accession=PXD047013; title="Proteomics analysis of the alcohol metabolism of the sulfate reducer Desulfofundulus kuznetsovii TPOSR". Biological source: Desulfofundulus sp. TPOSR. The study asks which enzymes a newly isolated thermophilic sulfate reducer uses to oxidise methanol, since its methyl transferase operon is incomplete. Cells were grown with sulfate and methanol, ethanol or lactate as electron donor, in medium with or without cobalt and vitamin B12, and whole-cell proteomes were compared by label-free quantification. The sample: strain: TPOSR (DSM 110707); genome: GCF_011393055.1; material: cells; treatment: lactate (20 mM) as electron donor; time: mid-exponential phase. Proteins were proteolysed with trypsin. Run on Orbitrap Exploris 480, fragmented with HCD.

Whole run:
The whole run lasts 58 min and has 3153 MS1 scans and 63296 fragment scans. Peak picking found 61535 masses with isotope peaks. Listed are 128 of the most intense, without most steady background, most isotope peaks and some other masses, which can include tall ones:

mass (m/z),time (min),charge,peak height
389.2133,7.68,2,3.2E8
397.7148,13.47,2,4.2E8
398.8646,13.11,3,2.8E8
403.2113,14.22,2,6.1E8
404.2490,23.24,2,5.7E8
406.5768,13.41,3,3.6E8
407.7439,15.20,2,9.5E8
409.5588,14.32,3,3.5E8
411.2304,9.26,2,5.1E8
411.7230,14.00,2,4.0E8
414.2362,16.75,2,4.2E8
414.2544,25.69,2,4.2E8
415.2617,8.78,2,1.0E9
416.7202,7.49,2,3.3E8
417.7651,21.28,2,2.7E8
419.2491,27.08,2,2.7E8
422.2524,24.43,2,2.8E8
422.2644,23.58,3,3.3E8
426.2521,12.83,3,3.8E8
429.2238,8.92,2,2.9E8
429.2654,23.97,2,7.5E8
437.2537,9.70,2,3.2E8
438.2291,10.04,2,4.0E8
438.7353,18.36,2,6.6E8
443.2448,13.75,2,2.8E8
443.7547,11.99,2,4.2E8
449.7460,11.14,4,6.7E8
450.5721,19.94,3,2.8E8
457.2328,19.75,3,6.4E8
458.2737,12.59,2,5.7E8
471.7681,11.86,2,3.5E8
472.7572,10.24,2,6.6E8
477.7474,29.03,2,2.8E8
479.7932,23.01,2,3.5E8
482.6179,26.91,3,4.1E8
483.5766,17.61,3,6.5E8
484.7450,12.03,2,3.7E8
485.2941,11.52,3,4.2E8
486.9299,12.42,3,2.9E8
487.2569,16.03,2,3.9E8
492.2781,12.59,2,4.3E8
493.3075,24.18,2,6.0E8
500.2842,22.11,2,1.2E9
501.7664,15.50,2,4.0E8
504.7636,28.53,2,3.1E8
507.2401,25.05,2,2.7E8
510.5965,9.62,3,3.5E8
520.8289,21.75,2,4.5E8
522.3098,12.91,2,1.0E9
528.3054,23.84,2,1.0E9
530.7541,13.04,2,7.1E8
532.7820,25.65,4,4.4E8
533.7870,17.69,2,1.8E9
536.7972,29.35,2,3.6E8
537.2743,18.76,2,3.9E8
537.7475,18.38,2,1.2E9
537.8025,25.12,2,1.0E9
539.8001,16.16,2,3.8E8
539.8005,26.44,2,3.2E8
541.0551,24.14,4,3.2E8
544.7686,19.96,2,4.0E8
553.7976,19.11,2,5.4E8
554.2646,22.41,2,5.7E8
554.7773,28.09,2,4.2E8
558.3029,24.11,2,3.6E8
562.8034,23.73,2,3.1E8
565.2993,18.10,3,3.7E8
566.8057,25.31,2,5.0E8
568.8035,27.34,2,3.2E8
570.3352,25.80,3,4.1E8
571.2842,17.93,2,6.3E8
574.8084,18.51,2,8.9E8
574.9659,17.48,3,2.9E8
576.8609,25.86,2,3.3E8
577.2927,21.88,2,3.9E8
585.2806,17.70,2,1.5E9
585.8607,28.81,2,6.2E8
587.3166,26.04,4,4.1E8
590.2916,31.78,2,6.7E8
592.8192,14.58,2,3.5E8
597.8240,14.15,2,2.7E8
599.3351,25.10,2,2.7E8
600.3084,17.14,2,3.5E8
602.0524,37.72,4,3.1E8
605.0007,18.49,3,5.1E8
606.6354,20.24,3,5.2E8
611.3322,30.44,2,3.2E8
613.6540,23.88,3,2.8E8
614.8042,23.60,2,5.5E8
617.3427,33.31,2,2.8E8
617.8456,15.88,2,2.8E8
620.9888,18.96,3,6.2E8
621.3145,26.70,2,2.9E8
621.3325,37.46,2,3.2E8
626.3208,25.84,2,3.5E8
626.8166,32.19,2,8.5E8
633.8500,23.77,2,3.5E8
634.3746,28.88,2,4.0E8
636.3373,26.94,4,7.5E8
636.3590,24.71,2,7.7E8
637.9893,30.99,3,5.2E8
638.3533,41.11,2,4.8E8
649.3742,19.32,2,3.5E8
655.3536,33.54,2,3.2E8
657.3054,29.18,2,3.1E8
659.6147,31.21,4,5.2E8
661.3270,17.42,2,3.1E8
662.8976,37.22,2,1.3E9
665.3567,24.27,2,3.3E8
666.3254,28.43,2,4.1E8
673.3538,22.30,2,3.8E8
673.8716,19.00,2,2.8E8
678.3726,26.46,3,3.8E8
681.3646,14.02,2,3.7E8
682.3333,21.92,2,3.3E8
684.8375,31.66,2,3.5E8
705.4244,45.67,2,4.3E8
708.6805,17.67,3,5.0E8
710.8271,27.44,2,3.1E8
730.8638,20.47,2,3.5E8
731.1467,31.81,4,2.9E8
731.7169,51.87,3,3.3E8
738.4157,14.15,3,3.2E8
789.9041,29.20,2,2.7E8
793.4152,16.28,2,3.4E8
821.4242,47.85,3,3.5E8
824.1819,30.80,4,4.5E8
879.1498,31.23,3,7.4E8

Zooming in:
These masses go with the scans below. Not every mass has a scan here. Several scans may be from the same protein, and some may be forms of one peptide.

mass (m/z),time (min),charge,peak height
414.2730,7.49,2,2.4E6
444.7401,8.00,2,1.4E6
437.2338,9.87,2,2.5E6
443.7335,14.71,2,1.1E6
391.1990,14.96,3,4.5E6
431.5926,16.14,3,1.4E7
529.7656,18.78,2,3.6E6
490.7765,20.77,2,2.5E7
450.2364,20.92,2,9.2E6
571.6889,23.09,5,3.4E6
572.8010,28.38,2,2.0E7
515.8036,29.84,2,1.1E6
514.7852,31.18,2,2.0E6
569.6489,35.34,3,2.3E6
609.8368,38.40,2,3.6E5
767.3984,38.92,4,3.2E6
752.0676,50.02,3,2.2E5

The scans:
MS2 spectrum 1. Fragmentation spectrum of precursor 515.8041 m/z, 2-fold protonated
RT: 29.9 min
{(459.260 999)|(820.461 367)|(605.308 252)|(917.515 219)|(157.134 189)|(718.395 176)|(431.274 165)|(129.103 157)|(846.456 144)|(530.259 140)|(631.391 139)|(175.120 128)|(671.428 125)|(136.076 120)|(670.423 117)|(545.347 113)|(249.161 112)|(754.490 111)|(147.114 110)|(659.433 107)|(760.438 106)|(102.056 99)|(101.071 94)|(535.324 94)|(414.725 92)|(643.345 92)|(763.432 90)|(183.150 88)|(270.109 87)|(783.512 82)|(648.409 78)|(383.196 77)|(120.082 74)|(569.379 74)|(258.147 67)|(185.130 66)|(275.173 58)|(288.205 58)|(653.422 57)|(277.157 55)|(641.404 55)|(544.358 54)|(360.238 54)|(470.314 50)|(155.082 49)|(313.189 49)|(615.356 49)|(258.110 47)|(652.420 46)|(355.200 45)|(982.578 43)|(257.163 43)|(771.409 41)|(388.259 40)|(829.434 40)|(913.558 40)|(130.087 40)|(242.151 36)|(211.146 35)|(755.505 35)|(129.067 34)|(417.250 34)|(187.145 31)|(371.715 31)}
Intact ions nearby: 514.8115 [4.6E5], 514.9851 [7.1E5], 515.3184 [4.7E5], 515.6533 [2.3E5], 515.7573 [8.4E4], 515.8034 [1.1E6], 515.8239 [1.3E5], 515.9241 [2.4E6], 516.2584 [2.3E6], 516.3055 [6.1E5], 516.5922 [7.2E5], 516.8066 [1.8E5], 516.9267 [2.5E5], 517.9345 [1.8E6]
Candidate sequences:
  LPGDIFIQK (99%)
From: DUF2905 domain-containing protein (SAMN02745219_01925, A0A1M6H7L8, Desulfofundulus thermosubterraneus)
Ion assignments:
y1 +K: 147.114
y2 +Q: 275.173
y3 +I: 388.259
y4 +F: 535.324
y5 +I: 648.409
y6 +D: 763.432
y7 +G: 820.461
y8 +P: 917.515
y8(2+): 459.260
b2 +LP: 211.146
b4 +GD: 383.196
b6 +IF: 643.345
y1-H2O: 129.103
y1-NH3: 130.087
y2-H2O: 257.163
y2-NH3: 258.147
y5-NH3: 631.391
a2: 183.150
a4: 355.200
a6: 615.356
internal PG: 155.082
internal IQ: 242.151
internal PGD: 270.109
immonium Q: 101.071
immonium F: 120.082
Probably mixed in: AIQLGMELR (2+, m/z 515.79): y1 175.120, b2 185.130, y2 288.205, b3 313.189, y3 417.250, y5 605.308, y6 718.395, y7 846.456

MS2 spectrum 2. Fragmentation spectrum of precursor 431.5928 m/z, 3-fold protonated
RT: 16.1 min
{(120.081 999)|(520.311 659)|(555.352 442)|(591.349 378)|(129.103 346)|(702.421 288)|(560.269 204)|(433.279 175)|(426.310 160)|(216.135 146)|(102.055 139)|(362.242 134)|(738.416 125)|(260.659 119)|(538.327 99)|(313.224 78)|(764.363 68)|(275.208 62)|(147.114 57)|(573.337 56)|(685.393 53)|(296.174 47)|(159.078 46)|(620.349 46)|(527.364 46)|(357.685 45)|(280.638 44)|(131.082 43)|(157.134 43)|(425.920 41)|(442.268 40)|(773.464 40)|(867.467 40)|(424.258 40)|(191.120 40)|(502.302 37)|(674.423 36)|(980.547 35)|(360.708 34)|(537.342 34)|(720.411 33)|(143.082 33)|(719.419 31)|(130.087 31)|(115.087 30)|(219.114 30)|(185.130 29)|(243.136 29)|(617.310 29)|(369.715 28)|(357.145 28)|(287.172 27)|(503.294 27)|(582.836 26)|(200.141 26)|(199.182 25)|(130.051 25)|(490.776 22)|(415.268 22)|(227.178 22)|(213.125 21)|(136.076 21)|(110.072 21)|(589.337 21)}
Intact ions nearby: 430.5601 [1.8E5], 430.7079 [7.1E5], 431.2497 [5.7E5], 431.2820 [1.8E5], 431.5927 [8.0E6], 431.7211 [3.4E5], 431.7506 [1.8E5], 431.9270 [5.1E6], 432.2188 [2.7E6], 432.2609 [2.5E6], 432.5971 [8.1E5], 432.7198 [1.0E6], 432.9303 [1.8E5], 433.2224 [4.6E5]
Candidate sequences:
  KAILEFASASKK (99%)
From: Dissimilatory sulfite reductase D (DsrD) (SAMN02745219_00874, A0A1M6DA61, Desulfofundulus thermosubterraneus)
Ion assignments:
y1 +K: 147.114
y2 +K: 275.208
y3 +S: 362.242
y4 +A: 433.279
y5 +S: 520.311
y5(2+): 260.659
y6 +A: 591.349
y6(2+): 296.174
y7 +F: 738.416
y7(2+): 369.715
y8 +E: 867.467
y9 +L: 980.547
y9(2+): 490.776
y11(2+) +AI: 582.836
b2 +KA: 200.141
b3 +I: 313.224
b4 +L: 426.310
b5 +E: 555.352
b6 +F: 702.421
b7 +A: 773.464
y1-H2O: 129.103
y1-NH3: 130.087
y4-H2O: 415.268
y5-H2O: 502.302
y6-H2O: 573.337
y6-H2O(2+): 287.172
y7-H2O: 720.411
y7-H2O(2+): 360.708
b5-H2O: 537.342
b5-NH3: 538.327
b6-NH3: 685.393
a6: 674.423
precursor-NH3(3+): 425.920
internal AS-CO: 131.082
internal AI-CO: 157.134
internal AS: 159.078
internal AI: 185.130
internal FA-CO: 191.120
internal IL-CO: 199.182
internal SK: 216.135
internal FA: 219.114
internal IL: 227.178
internal LE: 243.136
immonium E: 102.055
immonium F: 120.081

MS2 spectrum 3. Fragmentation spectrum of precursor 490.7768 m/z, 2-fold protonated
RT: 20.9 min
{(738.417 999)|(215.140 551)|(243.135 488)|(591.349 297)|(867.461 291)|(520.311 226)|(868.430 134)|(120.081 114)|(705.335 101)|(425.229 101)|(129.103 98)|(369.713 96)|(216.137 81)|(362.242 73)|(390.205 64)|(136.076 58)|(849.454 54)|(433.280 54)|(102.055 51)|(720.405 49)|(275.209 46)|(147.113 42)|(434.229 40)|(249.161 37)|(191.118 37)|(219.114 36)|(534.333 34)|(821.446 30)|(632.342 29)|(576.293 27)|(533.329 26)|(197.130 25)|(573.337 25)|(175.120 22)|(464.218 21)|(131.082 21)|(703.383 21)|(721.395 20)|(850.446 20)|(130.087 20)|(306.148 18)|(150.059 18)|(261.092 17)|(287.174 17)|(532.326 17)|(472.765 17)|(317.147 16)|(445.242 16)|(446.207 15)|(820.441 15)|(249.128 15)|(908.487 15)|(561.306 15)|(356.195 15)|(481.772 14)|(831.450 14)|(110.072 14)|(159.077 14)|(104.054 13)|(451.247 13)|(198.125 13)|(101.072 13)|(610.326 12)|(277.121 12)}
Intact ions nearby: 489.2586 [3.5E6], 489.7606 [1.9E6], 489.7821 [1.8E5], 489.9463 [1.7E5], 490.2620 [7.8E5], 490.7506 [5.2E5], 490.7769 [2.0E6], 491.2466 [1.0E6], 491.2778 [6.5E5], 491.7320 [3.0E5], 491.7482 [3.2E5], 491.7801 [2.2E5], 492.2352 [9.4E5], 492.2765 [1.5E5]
Against scan 2, the neutral mass is about 312.22 Da lighter. The peaks in common include scan 2's y2, y3, y4, y5, y6, y7, y7(2+) and y8. Moved by the same mass: that scan's b5 to 243.135 (b2 here), b6 to 390.205 (b3 here).
Candidate sequences:
  LEFASASKK (99%)
From: Dissimilatory sulfite reductase D (DsrD) (SAMN02745219_00874, A0A1M6DA61, Desulfofundulus thermosubterraneus)
Ion assignments:
y1 +K: 147.113
y2 +K: 275.209
y3 +S: 362.242
y4 +A: 433.280
y5 +S: 520.311
y6 +A: 591.349
y7 +F: 738.417
y7(2+): 369.713
y8 +E: 867.461
b2 +LE: 243.135
b3 +F: 390.205
y1-H2O: 129.103
y1-NH3: 130.087
y6-H2O: 573.337
y6-H2O(2+): 287.174
y7-H2O: 720.405
y7-NH3: 721.395
y8-H2O: 849.454
y8-H2O(2+): 425.229
a2: 215.140
precursor-H2O(2+): 481.772
internal AS-CO: 131.082
internal AS: 159.077
internal FA-CO: 191.118
internal SK-H2O: 198.125
internal SK: 216.137
internal FA: 219.114
internal EF: 277.121
internal FAS: 306.148
internal ASAS: 317.147
immonium E: 102.055
immonium F: 120.081

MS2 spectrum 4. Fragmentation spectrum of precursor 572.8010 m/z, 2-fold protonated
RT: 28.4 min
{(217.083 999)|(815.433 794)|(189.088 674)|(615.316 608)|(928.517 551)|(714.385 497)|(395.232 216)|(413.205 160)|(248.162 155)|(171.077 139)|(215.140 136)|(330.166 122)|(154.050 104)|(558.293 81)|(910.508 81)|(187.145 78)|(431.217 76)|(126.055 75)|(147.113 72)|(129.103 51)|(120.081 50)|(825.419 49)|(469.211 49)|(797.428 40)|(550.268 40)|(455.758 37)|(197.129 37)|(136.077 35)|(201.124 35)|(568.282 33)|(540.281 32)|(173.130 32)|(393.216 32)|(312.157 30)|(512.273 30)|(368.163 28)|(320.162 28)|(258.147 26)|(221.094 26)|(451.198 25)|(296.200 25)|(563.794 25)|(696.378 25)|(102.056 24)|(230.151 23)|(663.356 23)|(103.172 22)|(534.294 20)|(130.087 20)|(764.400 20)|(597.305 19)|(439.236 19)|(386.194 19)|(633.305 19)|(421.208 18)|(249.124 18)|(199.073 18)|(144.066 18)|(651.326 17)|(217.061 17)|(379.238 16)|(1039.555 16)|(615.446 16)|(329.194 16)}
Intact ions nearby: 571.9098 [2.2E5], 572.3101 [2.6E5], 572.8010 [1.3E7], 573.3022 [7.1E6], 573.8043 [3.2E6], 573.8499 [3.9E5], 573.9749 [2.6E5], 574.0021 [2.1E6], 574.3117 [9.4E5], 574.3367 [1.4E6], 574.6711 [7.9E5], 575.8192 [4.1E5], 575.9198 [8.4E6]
Candidate sequences:
  SELTVGYFTK (99%)
From: NH(3)-dependent NAD(+) synthetase (nadE, A0A1M6H6M7, Desulfofundulus thermosubterraneus)
Ion assignments:
y1 +K: 147.113
y2 +T: 248.162
y3 +F: 395.232
y4 +Y: 558.293
y5 +G: 615.316
y6 +V: 714.385
y7 +T: 815.433
y8 +L: 928.517
b2 +SE: 217.083
b3 +L: 330.166
b4 +T: 431.217
y1-H2O: 129.103
y1-NH3: 130.087
y2-H2O: 230.151
y4-H2O: 540.281
y5-H2O: 597.305
y6-H2O: 696.378
y7-H2O: 797.428
y8-H2O: 910.508
y8-H2O(2+): 455.758
y9-H2O: 1039.555
b2-H2O: 199.073
b3-H2O: 312.157
b4-H2O: 413.205
b5-H2O: 512.273
a2: 189.088
precursor-H2O(2+): 563.794
internal TV-CO: 173.130
internal LT-CO: 187.145
internal LT-H2O: 197.129
internal TV: 201.124
internal LT: 215.140
internal GY: 221.094
internal FT: 249.124
internal TVG: 258.147
internal VGY: 320.162
internal GYF: 368.163
internal TVGY: 421.208
internal GYFT: 469.211
immonium E: 102.056
immonium F: 120.081
immonium Y: 136.077

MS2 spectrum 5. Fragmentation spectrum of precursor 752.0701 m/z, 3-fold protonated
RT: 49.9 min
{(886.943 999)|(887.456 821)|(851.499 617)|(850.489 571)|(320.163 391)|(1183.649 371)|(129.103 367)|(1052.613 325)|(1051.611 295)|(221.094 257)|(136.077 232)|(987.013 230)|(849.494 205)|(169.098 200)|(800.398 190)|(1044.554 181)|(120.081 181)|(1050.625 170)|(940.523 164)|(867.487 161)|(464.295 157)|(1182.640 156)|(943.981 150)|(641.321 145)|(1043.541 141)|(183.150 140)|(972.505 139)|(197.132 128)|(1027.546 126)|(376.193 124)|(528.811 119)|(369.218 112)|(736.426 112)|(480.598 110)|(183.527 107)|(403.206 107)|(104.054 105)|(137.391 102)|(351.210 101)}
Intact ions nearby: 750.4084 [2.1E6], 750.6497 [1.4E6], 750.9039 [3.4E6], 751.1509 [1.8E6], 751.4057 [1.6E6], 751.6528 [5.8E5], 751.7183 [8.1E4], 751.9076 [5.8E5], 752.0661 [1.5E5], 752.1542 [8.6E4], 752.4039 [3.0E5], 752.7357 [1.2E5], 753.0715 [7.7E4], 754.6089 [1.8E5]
Candidate sequences:
  APISLPYADDLAKVVFSEYR (90%)
From: Mandelate racemase/muconate lactonizing enzyme family protein (GFC01_00335, A0A6N7ILC9, Desulfofundulus thermobenzoicus)
Ion assignments:
y6: 800.398
y8 +KV: 1027.546
y15(2+): 886.943
y17(2+) +SL: 987.013
y18(2+) +I: 1043.541
b2 +AP: 169.098
b4 +IS: 369.218
b4-H2O: 351.210
b5-H2O: 464.295
immonium F: 120.081
immonium Y: 136.077

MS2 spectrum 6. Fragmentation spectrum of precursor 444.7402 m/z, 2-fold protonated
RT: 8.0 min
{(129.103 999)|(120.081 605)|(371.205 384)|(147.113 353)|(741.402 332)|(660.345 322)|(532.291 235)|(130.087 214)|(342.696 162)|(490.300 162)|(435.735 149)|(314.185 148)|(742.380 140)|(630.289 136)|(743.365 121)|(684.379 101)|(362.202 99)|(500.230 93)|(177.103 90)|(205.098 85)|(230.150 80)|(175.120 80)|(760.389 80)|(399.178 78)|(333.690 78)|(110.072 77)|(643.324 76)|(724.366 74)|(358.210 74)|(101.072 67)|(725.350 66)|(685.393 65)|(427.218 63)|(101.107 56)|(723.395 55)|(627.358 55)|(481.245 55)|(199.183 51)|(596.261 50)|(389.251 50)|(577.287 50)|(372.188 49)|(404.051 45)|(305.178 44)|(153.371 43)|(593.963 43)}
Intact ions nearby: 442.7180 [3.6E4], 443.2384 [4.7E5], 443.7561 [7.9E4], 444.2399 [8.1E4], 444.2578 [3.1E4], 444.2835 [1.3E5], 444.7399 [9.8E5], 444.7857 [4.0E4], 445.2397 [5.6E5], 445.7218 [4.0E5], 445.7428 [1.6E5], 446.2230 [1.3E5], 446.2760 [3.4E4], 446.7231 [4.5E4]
Candidate sequences:
  FGGHTNKK (99%)
From: Mandelate racemase/muconate lactonizing enzyme family protein (GFC01_00335, A0A6N7ILC9, Desulfofundulus thermobenzoicus)
Ion assignments:
y1 +K: 147.113
y3 +NK: 389.251
y4 +T: 490.300
y5 +H: 627.358
y5(2+): 314.185
y6 +G: 684.379
y6(2+): 342.696
y7 +G: 741.402
y7(2+): 371.205
b2 +FG: 205.098
b4 +GH: 399.178
b5 +T: 500.230
y1-H2O: 129.103
y1-NH3: 130.087
y5-H2O(2+): 305.178
y6-H2O(2+): 333.690
y7-H2O: 723.395
y7-H2O(2+): 362.202
b6-H2O: 596.261
b7-H2O: 724.366
b7-NH3: 725.350
a2: 177.103
precursor-H2O(2+): 435.735
immonium K: 101.107
immonium H: 110.072
immonium F: 120.081

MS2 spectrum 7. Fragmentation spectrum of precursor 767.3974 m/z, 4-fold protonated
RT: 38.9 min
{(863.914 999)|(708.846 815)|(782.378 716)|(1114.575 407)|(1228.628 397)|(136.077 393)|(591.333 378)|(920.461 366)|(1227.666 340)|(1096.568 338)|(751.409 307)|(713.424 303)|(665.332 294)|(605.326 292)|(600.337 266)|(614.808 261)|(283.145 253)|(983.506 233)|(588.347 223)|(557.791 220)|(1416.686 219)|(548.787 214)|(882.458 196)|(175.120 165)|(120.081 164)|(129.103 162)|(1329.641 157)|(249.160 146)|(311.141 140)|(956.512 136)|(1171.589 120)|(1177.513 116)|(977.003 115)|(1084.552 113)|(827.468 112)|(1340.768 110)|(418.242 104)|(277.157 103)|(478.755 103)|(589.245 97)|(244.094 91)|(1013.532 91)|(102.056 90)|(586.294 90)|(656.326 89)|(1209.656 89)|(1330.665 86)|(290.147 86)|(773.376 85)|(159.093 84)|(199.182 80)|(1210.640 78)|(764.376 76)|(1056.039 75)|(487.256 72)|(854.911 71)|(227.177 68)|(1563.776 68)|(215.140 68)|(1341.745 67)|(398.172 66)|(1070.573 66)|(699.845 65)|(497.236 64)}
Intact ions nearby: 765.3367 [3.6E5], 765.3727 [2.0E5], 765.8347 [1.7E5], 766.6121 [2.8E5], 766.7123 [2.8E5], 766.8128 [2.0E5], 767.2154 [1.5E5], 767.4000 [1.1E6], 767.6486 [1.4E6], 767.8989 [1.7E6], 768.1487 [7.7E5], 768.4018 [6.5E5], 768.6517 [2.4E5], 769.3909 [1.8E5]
Candidate sequences:
  KAASELINEGTLIYFSTGSTTMYGLKDR (99%)
From: Dissimilatory sulfite reductase D (DsrD) (SAMN02745219_00874, A0A1M6DA61, Desulfofundulus thermosubterraneus)
Ion assignments:
y1 +R: 175.120
y2 +D: 290.147
y3 +K: 418.242
y5 +GL: 588.347
y6 +Y: 751.409
y7 +M: 882.458
y8 +T: 983.506
y9 +T: 1084.552
y10 +S: 1171.589
y10(2+): 586.294
y11 +G: 1228.628
y11(2+): 614.808
y12 +T: 1329.641
y12(2+): 665.332
y13 +S: 1416.686
y13(2+): 708.846
y14 +F: 1563.776
y14(2+): 782.378
y15(2+) +Y: 863.914
y16(2+) +I: 920.461
y17(2+) +L: 977.003
y19(2+) +GT: 1056.039
b5: 487.256
b6 +L: 600.337
b7 +I: 713.424
b8 +N: 827.468
b9 +E: 956.512
b9(2+): 478.755
b10 +G: 1013.532
b11 +T: 1114.575
b11(2+): 557.791
b12 +L: 1227.666
b13 +I: 1340.768
y12-H2O(2+): 656.326
y13-H2O(2+): 699.845
y14-H2O(2+): 773.376
y15-H2O(2+): 854.911
b11-H2O: 1096.568
b11-H2O(2+): 548.787
b12-H2O: 1209.656
b12-NH3: 1210.640
b12-H2O(2+): 605.326
internal LI-CO: 199.182
internal TL: 215.140
internal LI: 227.177
internal NE: 244.094
internal IY-CO: 249.160
internal IY: 277.157
internal YF-CO: 283.145
internal YF: 311.141
internal YFS: 398.172
immonium E: 102.056
immonium F: 120.081
immonium Y: 136.077

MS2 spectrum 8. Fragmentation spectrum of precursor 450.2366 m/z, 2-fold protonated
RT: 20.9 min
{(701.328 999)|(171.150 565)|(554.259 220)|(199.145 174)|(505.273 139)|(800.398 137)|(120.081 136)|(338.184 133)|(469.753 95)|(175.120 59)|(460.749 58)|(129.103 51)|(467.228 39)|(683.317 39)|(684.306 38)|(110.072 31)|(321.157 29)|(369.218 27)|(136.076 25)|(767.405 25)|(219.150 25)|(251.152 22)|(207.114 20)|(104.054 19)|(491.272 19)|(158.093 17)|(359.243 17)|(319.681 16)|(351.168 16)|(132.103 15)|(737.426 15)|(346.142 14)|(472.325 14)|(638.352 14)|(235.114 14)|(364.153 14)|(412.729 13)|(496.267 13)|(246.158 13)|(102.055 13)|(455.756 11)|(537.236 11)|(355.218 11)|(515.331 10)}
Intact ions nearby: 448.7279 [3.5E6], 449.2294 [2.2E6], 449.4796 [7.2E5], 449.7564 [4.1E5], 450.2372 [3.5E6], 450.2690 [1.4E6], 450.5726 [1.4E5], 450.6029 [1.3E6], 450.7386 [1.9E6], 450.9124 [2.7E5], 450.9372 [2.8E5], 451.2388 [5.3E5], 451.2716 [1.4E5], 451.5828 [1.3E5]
Candidate sequences:
  VVFSEYR (99%)
From: Mandelate racemase/muconate lactonizing enzyme family protein (GFC01_00335, A0A6N7ILC9, Desulfofundulus thermobenzoicus)
Ion assignments:
y1 +R: 175.120
y2 +Y: 338.184
y3 +E: 467.228
y4 +S: 554.259
y5 +F: 701.328
y5(2+): 351.168
y6 +V: 800.398
b2 +VV: 199.145
y1-NH3: 158.093
y2-NH3: 321.157
y4-NH3: 537.236
y5-H2O: 683.317
y5-NH3: 684.306
a2: 171.150
internal FSE-H2O: 346.142
internal FSE: 364.153
immonium E: 102.055
immonium F: 120.081
immonium Y: 136.076

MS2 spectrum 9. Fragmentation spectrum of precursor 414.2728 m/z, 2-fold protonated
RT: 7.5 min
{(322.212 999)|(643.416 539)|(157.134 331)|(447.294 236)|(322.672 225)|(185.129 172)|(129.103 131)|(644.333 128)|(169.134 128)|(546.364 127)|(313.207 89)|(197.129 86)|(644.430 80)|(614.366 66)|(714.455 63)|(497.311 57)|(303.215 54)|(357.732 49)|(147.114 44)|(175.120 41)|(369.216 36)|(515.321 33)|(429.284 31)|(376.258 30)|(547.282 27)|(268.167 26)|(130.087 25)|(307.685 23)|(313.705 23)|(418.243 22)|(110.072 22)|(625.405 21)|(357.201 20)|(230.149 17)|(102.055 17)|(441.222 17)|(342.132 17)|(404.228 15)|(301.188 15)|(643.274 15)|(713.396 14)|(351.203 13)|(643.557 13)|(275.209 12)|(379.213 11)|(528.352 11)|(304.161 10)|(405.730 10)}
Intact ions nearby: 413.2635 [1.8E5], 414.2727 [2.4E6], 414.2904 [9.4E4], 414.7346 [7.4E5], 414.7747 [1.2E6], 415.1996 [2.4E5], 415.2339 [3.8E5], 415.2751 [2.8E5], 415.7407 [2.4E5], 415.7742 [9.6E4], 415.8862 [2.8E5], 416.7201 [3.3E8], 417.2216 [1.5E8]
Candidate sequences:
  LAPVATKK (99%)
From: Mandelate racemase/muconate lactonizing enzyme family protein (GFC01_00335, A0A6N7ILC9, Desulfofundulus thermobenzoicus)
Ion assignments:
y1 +K: 147.114
y2 +K: 275.209
y3 +T: 376.258
y4 +A: 447.294
y5 +V: 546.364
y6 +P: 643.416
y6(2+): 322.212
y7 +A: 714.455
y7(2+): 357.732
b2 +LA: 185.129
y1-H2O: 129.103
y1-NH3: 130.087
y4-H2O: 429.284
y5-H2O: 528.352
y6-H2O: 625.405
y6-H2O(2+): 313.207
a2: 157.134
internal PV-CO: 169.134
internal PV: 197.129
internal TK: 230.149
internal APV: 268.167
internal ATK: 301.188
internal PVAT: 369.216
internal PVATK: 497.311

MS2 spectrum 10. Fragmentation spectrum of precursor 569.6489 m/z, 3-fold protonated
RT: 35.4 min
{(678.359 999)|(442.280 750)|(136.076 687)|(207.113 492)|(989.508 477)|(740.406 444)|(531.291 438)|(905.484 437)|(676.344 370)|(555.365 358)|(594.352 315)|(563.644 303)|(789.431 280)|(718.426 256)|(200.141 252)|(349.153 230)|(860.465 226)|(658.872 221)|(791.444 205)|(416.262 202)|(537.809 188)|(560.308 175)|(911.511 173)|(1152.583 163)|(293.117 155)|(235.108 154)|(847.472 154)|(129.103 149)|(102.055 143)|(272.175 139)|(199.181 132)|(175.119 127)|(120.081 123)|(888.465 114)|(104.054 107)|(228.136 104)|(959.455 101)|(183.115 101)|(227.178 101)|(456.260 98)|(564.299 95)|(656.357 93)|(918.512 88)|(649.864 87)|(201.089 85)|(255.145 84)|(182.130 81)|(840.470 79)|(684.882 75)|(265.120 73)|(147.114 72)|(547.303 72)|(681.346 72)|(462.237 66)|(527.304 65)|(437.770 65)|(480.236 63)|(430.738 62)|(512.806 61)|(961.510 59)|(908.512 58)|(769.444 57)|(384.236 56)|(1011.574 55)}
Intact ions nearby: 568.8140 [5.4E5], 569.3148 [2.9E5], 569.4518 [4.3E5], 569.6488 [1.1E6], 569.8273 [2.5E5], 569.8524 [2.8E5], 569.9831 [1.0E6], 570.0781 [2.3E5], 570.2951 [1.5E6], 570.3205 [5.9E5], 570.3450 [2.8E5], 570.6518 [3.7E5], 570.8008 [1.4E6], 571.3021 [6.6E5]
Candidate sequences:
  RQVYELAEYLGIPR (99%)
From: NH(3)-dependent NAD(+) synthetase (nadE, A0A1M6H6M7, Desulfofundulus thermosubterraneus)
Ion assignments:
y1 +R: 175.119
y2 +P: 272.175
y4 +GI: 442.280
y5 +L: 555.365
y6 +Y: 718.426
y7 +E: 847.472
y8 +A: 918.512
b3 +RQV: 384.236
b4 +Y: 547.303
b5 +E: 676.344
b6 +L: 789.431
b7 +A: 860.465
b7(2+): 430.738
b8 +E: 989.508
b9 +Y: 1152.583
y2-NH3: 255.145
a8: 961.510
precursor-H2O(3+): 563.644
immonium E: 102.055
immonium Y: 136.076

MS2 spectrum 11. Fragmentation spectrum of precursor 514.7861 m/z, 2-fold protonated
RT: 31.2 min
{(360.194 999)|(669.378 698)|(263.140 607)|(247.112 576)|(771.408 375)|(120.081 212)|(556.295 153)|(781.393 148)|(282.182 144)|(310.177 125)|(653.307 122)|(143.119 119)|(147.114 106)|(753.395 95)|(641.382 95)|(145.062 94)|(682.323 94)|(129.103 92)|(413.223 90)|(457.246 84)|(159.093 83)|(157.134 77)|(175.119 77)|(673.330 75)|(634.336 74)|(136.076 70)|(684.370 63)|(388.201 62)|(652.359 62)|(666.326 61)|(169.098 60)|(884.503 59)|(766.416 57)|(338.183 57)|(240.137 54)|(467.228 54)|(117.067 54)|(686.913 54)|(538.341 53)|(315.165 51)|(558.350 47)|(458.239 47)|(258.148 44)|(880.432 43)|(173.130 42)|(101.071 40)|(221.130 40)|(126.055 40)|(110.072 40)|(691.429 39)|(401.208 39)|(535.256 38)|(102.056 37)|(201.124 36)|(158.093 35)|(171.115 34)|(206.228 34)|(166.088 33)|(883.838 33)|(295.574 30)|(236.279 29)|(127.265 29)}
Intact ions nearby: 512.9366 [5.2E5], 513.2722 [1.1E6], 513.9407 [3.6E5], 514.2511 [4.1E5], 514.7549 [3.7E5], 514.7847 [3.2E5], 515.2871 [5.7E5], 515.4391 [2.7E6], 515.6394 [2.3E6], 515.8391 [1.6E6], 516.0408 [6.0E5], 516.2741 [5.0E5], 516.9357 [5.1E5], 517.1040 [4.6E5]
Candidate sequences:
  KQMPALPPF (99%)
From: NH(3)-dependent NAD(+) synthetase (nadE, A0A1M6H6M7, Desulfofundulus thermosubterraneus)
Ion assignments:
y1 +F: 166.088
y2 +P: 263.140
y3 +P: 360.194
b3 +KQM: 388.201
b5 +PA: 556.295
b6 +L: 669.378
b2-NH3: 240.137
b6-NH3: 652.359
a6: 641.382
internal PA: 169.098
internal PAL: 282.182
internal MPAL: 413.223
immonium Q: 101.071
immonium F: 120.081

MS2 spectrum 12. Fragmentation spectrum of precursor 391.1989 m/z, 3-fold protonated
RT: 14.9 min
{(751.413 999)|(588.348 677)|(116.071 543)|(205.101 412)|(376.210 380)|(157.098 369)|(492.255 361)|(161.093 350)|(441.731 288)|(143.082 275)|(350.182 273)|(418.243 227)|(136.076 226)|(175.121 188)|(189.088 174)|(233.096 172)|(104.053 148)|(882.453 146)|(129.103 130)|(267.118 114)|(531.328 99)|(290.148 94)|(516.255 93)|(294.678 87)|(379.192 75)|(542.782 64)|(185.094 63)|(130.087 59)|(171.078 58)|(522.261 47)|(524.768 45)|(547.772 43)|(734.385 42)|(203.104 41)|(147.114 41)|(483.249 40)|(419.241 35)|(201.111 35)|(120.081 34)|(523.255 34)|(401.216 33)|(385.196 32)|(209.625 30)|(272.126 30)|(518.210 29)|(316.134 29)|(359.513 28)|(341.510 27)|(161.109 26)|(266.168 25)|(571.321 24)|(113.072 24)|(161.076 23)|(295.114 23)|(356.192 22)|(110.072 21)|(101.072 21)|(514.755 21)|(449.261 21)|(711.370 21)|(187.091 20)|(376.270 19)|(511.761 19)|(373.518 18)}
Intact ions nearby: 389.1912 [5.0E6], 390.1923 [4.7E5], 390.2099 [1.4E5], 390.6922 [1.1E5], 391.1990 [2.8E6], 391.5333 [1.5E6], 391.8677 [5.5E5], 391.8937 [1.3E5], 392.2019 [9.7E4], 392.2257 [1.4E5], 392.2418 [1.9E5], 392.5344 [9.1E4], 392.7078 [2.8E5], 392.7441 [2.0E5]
Relative to scan 7, this peptide measures about 1894.99 Da lighter. Shared peaks include scan 7's y1, y2, y3, y5 and y6.
Candidate sequences:
  STTMYGLKDR (99%)
From: Dissimilatory sulfite reductase D (DsrD) (SAMN02745219_00874, A0A1M6DA61, Desulfofundulus thermosubterraneus)
Ion assignments:
y1 +R: 175.121
y2 +D: 290.148
y3 +K: 418.243
y3(2+): 209.625
y4 +L: 531.328
y4(2+): 266.168
y5 +G: 588.348
y5(2+): 294.678
y6 +Y: 751.413
y6(2+): 376.210
y8(2+) +TM: 492.255
y9(2+) +T: 542.782
b2 +ST: 189.088
y3-NH3: 401.216
y3-NH3(2+): 201.111
y5-NH3: 571.321
y6-NH3: 734.385
y8-H2O(2+): 483.249
b2-H2O: 171.078
b3-H2O: 272.126
a2: 161.093
precursor-H2O(3+): 385.196
internal TT-H2O: 185.094
internal TT: 203.104
internal TM-CO: 205.101
internal TM: 233.096
internal MY-CO: 267.118
internal MY: 295.114
immonium M: 104.053
immonium Y: 136.076

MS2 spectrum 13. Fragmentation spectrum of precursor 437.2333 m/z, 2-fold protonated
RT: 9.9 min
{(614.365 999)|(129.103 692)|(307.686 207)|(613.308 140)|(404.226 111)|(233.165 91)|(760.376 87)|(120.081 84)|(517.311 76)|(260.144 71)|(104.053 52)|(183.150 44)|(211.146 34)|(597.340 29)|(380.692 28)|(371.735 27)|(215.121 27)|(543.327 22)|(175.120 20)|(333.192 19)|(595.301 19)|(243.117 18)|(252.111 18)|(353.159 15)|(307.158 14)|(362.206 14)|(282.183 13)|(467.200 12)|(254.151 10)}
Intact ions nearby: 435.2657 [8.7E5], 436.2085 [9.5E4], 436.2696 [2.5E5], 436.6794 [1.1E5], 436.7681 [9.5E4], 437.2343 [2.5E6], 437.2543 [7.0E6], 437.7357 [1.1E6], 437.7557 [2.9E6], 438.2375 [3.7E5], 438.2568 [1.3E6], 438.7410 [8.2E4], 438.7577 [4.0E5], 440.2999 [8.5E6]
Candidate sequences:
  LFGGHTNK (90%)
From: Mandelate racemase/muconate lactonizing enzyme family protein (GFC01_00335, A0A6N7ILC9, Desulfofundulus thermobenzoicus)
Ion assignments:
y3 +TNK: 362.206
y7: 760.376
y7(2+): 380.692
b6: 613.308
b6(2+): 307.158
y1-H2O: 129.103
b6-H2O: 595.301
a2: 233.165
immonium F: 120.081

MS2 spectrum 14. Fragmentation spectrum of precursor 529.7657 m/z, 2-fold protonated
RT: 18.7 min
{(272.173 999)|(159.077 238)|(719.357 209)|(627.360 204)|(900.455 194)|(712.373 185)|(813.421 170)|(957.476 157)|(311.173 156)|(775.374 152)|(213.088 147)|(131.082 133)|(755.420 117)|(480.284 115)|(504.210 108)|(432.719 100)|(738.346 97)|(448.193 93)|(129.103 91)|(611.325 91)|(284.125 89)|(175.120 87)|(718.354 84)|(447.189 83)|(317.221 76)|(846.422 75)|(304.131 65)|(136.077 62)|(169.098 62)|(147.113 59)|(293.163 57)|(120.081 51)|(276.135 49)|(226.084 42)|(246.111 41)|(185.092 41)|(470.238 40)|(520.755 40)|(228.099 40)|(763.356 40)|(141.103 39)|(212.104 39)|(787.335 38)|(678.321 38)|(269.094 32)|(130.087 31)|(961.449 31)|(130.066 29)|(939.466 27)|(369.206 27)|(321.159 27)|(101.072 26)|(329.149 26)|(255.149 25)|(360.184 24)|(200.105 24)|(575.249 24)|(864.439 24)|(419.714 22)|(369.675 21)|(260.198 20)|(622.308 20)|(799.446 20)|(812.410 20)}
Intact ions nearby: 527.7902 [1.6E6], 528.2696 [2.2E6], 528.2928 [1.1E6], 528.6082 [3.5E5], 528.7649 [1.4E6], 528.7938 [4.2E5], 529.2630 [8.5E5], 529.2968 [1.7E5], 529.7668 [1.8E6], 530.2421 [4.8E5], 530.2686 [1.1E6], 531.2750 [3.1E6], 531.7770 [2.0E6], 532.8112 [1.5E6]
Candidate sequences:
  TGSTTMYGLK (99%)
From: Dissimilatory sulfite reductase D (DsrD) (SAMN02745219_00874, A0A1M6DA61, Desulfofundulus thermosubterraneus)
Ion assignments:
y1 +K: 147.113
y2 +L: 260.198
y3 +G: 317.221
y4 +Y: 480.284
y5 +M: 611.325
y6 +T: 712.373
y7 +T: 813.421
y8 +S: 900.455
y9 +G: 957.476
b2 +TG: 159.077
b3 +S: 246.111
y1-H2O: 129.103
y1-NH3: 130.087
y9-H2O: 939.466
y9-H2O(2+): 470.238
b3-H2O: 228.099
b4-H2O: 329.149
a2: 131.082
immonium Y: 136.077

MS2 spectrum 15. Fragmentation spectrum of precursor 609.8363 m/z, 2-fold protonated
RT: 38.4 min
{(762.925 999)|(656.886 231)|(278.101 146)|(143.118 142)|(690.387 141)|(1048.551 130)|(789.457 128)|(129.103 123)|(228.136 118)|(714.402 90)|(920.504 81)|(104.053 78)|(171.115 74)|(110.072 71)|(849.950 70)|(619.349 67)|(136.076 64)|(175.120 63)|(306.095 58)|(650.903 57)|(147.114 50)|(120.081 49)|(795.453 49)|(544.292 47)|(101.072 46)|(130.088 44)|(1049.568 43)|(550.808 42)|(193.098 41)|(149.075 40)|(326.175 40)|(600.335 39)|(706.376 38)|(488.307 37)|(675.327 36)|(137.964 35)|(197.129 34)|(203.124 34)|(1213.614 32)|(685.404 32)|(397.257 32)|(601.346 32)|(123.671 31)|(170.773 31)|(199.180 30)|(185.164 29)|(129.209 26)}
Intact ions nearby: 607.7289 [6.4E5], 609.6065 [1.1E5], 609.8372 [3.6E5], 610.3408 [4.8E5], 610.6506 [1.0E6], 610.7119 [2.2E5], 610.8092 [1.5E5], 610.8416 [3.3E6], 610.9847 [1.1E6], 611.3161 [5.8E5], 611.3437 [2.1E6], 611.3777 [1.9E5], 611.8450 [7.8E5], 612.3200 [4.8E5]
Candidate sequences:
  GLGAMVAMELVK (99%)
From: (S)-3-amino-2-methylpropionate transaminase (SAMN02745219_03246, A0A1M6LV49, Desulfofundulus thermosubterraneus)
Ion assignments:
y1 +K: 147.114
y4 +ELV: 488.307
y5 +M: 619.349
y6 +A: 690.387
y7 +V: 789.457
y8 +M: 920.504
y10 +GA: 1048.551
b2 +GL: 171.115
b3 +G: 228.136
y1-H2O: 129.103
y1-NH3: 130.088
y5-H2O: 601.346
a2: 143.118
immonium M: 104.053

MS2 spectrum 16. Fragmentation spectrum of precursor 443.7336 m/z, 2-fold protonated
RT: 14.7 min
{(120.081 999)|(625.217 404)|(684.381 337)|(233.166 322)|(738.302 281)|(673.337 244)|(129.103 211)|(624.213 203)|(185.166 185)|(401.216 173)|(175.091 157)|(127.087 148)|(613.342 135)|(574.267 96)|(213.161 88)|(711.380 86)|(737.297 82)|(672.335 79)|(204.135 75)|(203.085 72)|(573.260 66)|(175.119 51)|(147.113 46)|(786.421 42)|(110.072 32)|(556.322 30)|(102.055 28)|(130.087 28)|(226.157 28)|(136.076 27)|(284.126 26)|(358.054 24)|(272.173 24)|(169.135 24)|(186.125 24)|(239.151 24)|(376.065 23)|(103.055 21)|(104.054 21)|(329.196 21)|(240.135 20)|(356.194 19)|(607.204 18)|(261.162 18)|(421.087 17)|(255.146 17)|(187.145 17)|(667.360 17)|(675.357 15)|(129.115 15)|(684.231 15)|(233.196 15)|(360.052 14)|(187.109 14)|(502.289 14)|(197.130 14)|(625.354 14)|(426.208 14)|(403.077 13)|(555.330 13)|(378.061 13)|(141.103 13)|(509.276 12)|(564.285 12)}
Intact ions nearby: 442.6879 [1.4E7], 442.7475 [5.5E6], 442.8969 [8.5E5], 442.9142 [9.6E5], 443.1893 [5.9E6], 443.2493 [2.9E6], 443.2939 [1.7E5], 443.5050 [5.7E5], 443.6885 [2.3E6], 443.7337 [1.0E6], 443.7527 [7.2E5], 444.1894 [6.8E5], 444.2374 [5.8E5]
Candidate sequences:
  AMGINAPGR (75%)
From: NTP transferase domain-containing protein (GFC01_14660, A0A6N7IWE3, Desulfofundulus thermobenzoicus), if the peptide is right
Ion assignments:
y1 +R: 175.119
y3 +PG: 329.196
y7: 684.381
b2 +AM: 203.085
y7-NH3: 667.360
a2: 175.091
immonium M: 104.054
immonium R: 129.115

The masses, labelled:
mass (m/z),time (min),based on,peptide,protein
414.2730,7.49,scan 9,LAPVATKK,Mandelate racemase/muconate lactonizing enzyme family protein (A0A6N7ILC9)
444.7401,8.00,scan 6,FGGHTNKK,Mandelate racemase/muconate lactonizing enzyme family protein (A0A6N7ILC9)
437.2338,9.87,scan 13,LFGGHTNK,Mandelate racemase/muconate lactonizing enzyme family protein (A0A6N7ILC9)
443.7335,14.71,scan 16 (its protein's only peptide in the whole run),AMGINAPGR (uncertain),"NTP transferase domain-containing protein (A0A6N7IWE3), if the peptide is right (rests on one peptide)"
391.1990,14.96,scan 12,STTMYGLKDR,Dissimilatory sulfite reductase D (DsrD) (A0A1M6DA61)
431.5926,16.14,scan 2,KAILEFASASKK,Dissimilatory sulfite reductase D (DsrD) (A0A1M6DA61)
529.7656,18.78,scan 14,TGSTTMYGLK,Dissimilatory sulfite reductase D (DsrD) (A0A1M6DA61)
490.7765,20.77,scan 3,LEFASASKK,Dissimilatory sulfite reductase D (DsrD) (A0A1M6DA61)
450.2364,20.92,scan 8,VVFSEYR,Mandelate racemase/muconate lactonizing enzyme family protein (A0A6N7ILC9)
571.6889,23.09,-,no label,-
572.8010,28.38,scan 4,SELTVGYFTK,nadE
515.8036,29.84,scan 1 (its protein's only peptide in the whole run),LPGDIFIQK,DUF2905 domain-containing protein (A0A1M6H7L8) (rests on one peptide)
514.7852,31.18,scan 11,KQMPALPPF,nadE
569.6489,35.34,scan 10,RQVYELAEYLGIPR,nadE
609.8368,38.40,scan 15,GLGAMVAMELVK,(S)-3-amino-2-methylpropionate transaminase (A0A1M6LV49)
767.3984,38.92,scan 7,KAASELINEGTLIYFSTGSTTMYGLKDR,Dissimilatory sulfite reductase D (DsrD) (A0A1M6DA61)
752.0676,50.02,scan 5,APISLPYADDLAKVVFSEYR,Mandelate racemase/muconate lactonizing enzyme family protein (A0A6N7ILC9)

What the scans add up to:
- Scans 2, 3, 7, 12 and 14: 5 peptides of Dissimilatory sulfite reductase D (DsrD) (SAMN02745219_00874, A0A1M6DA61, Desulfofundulus thermosubterraneus). These scans cover residues 6-17 and 43-70 of its 78 residues.
- Scans 4, 10 and 11: 3 peptides of NH(3)-dependent NAD(+) synthetase (nadE, A0A1M6H6M7, Desulfofundulus thermosubterraneus). These scans cover residues 137-146, 163-176 and 232-240 of its 240 residues.
- Scans 5, 6, 8, 9 and 13: 5 peptides of Mandelate racemase/muconate lactonizing enzyme family protein (GFC01_00335, A0A6N7ILC9, Desulfofundulus thermobenzoicus). These scans cover residues 21-40, 62-69 and 133-141 of its 388 residues.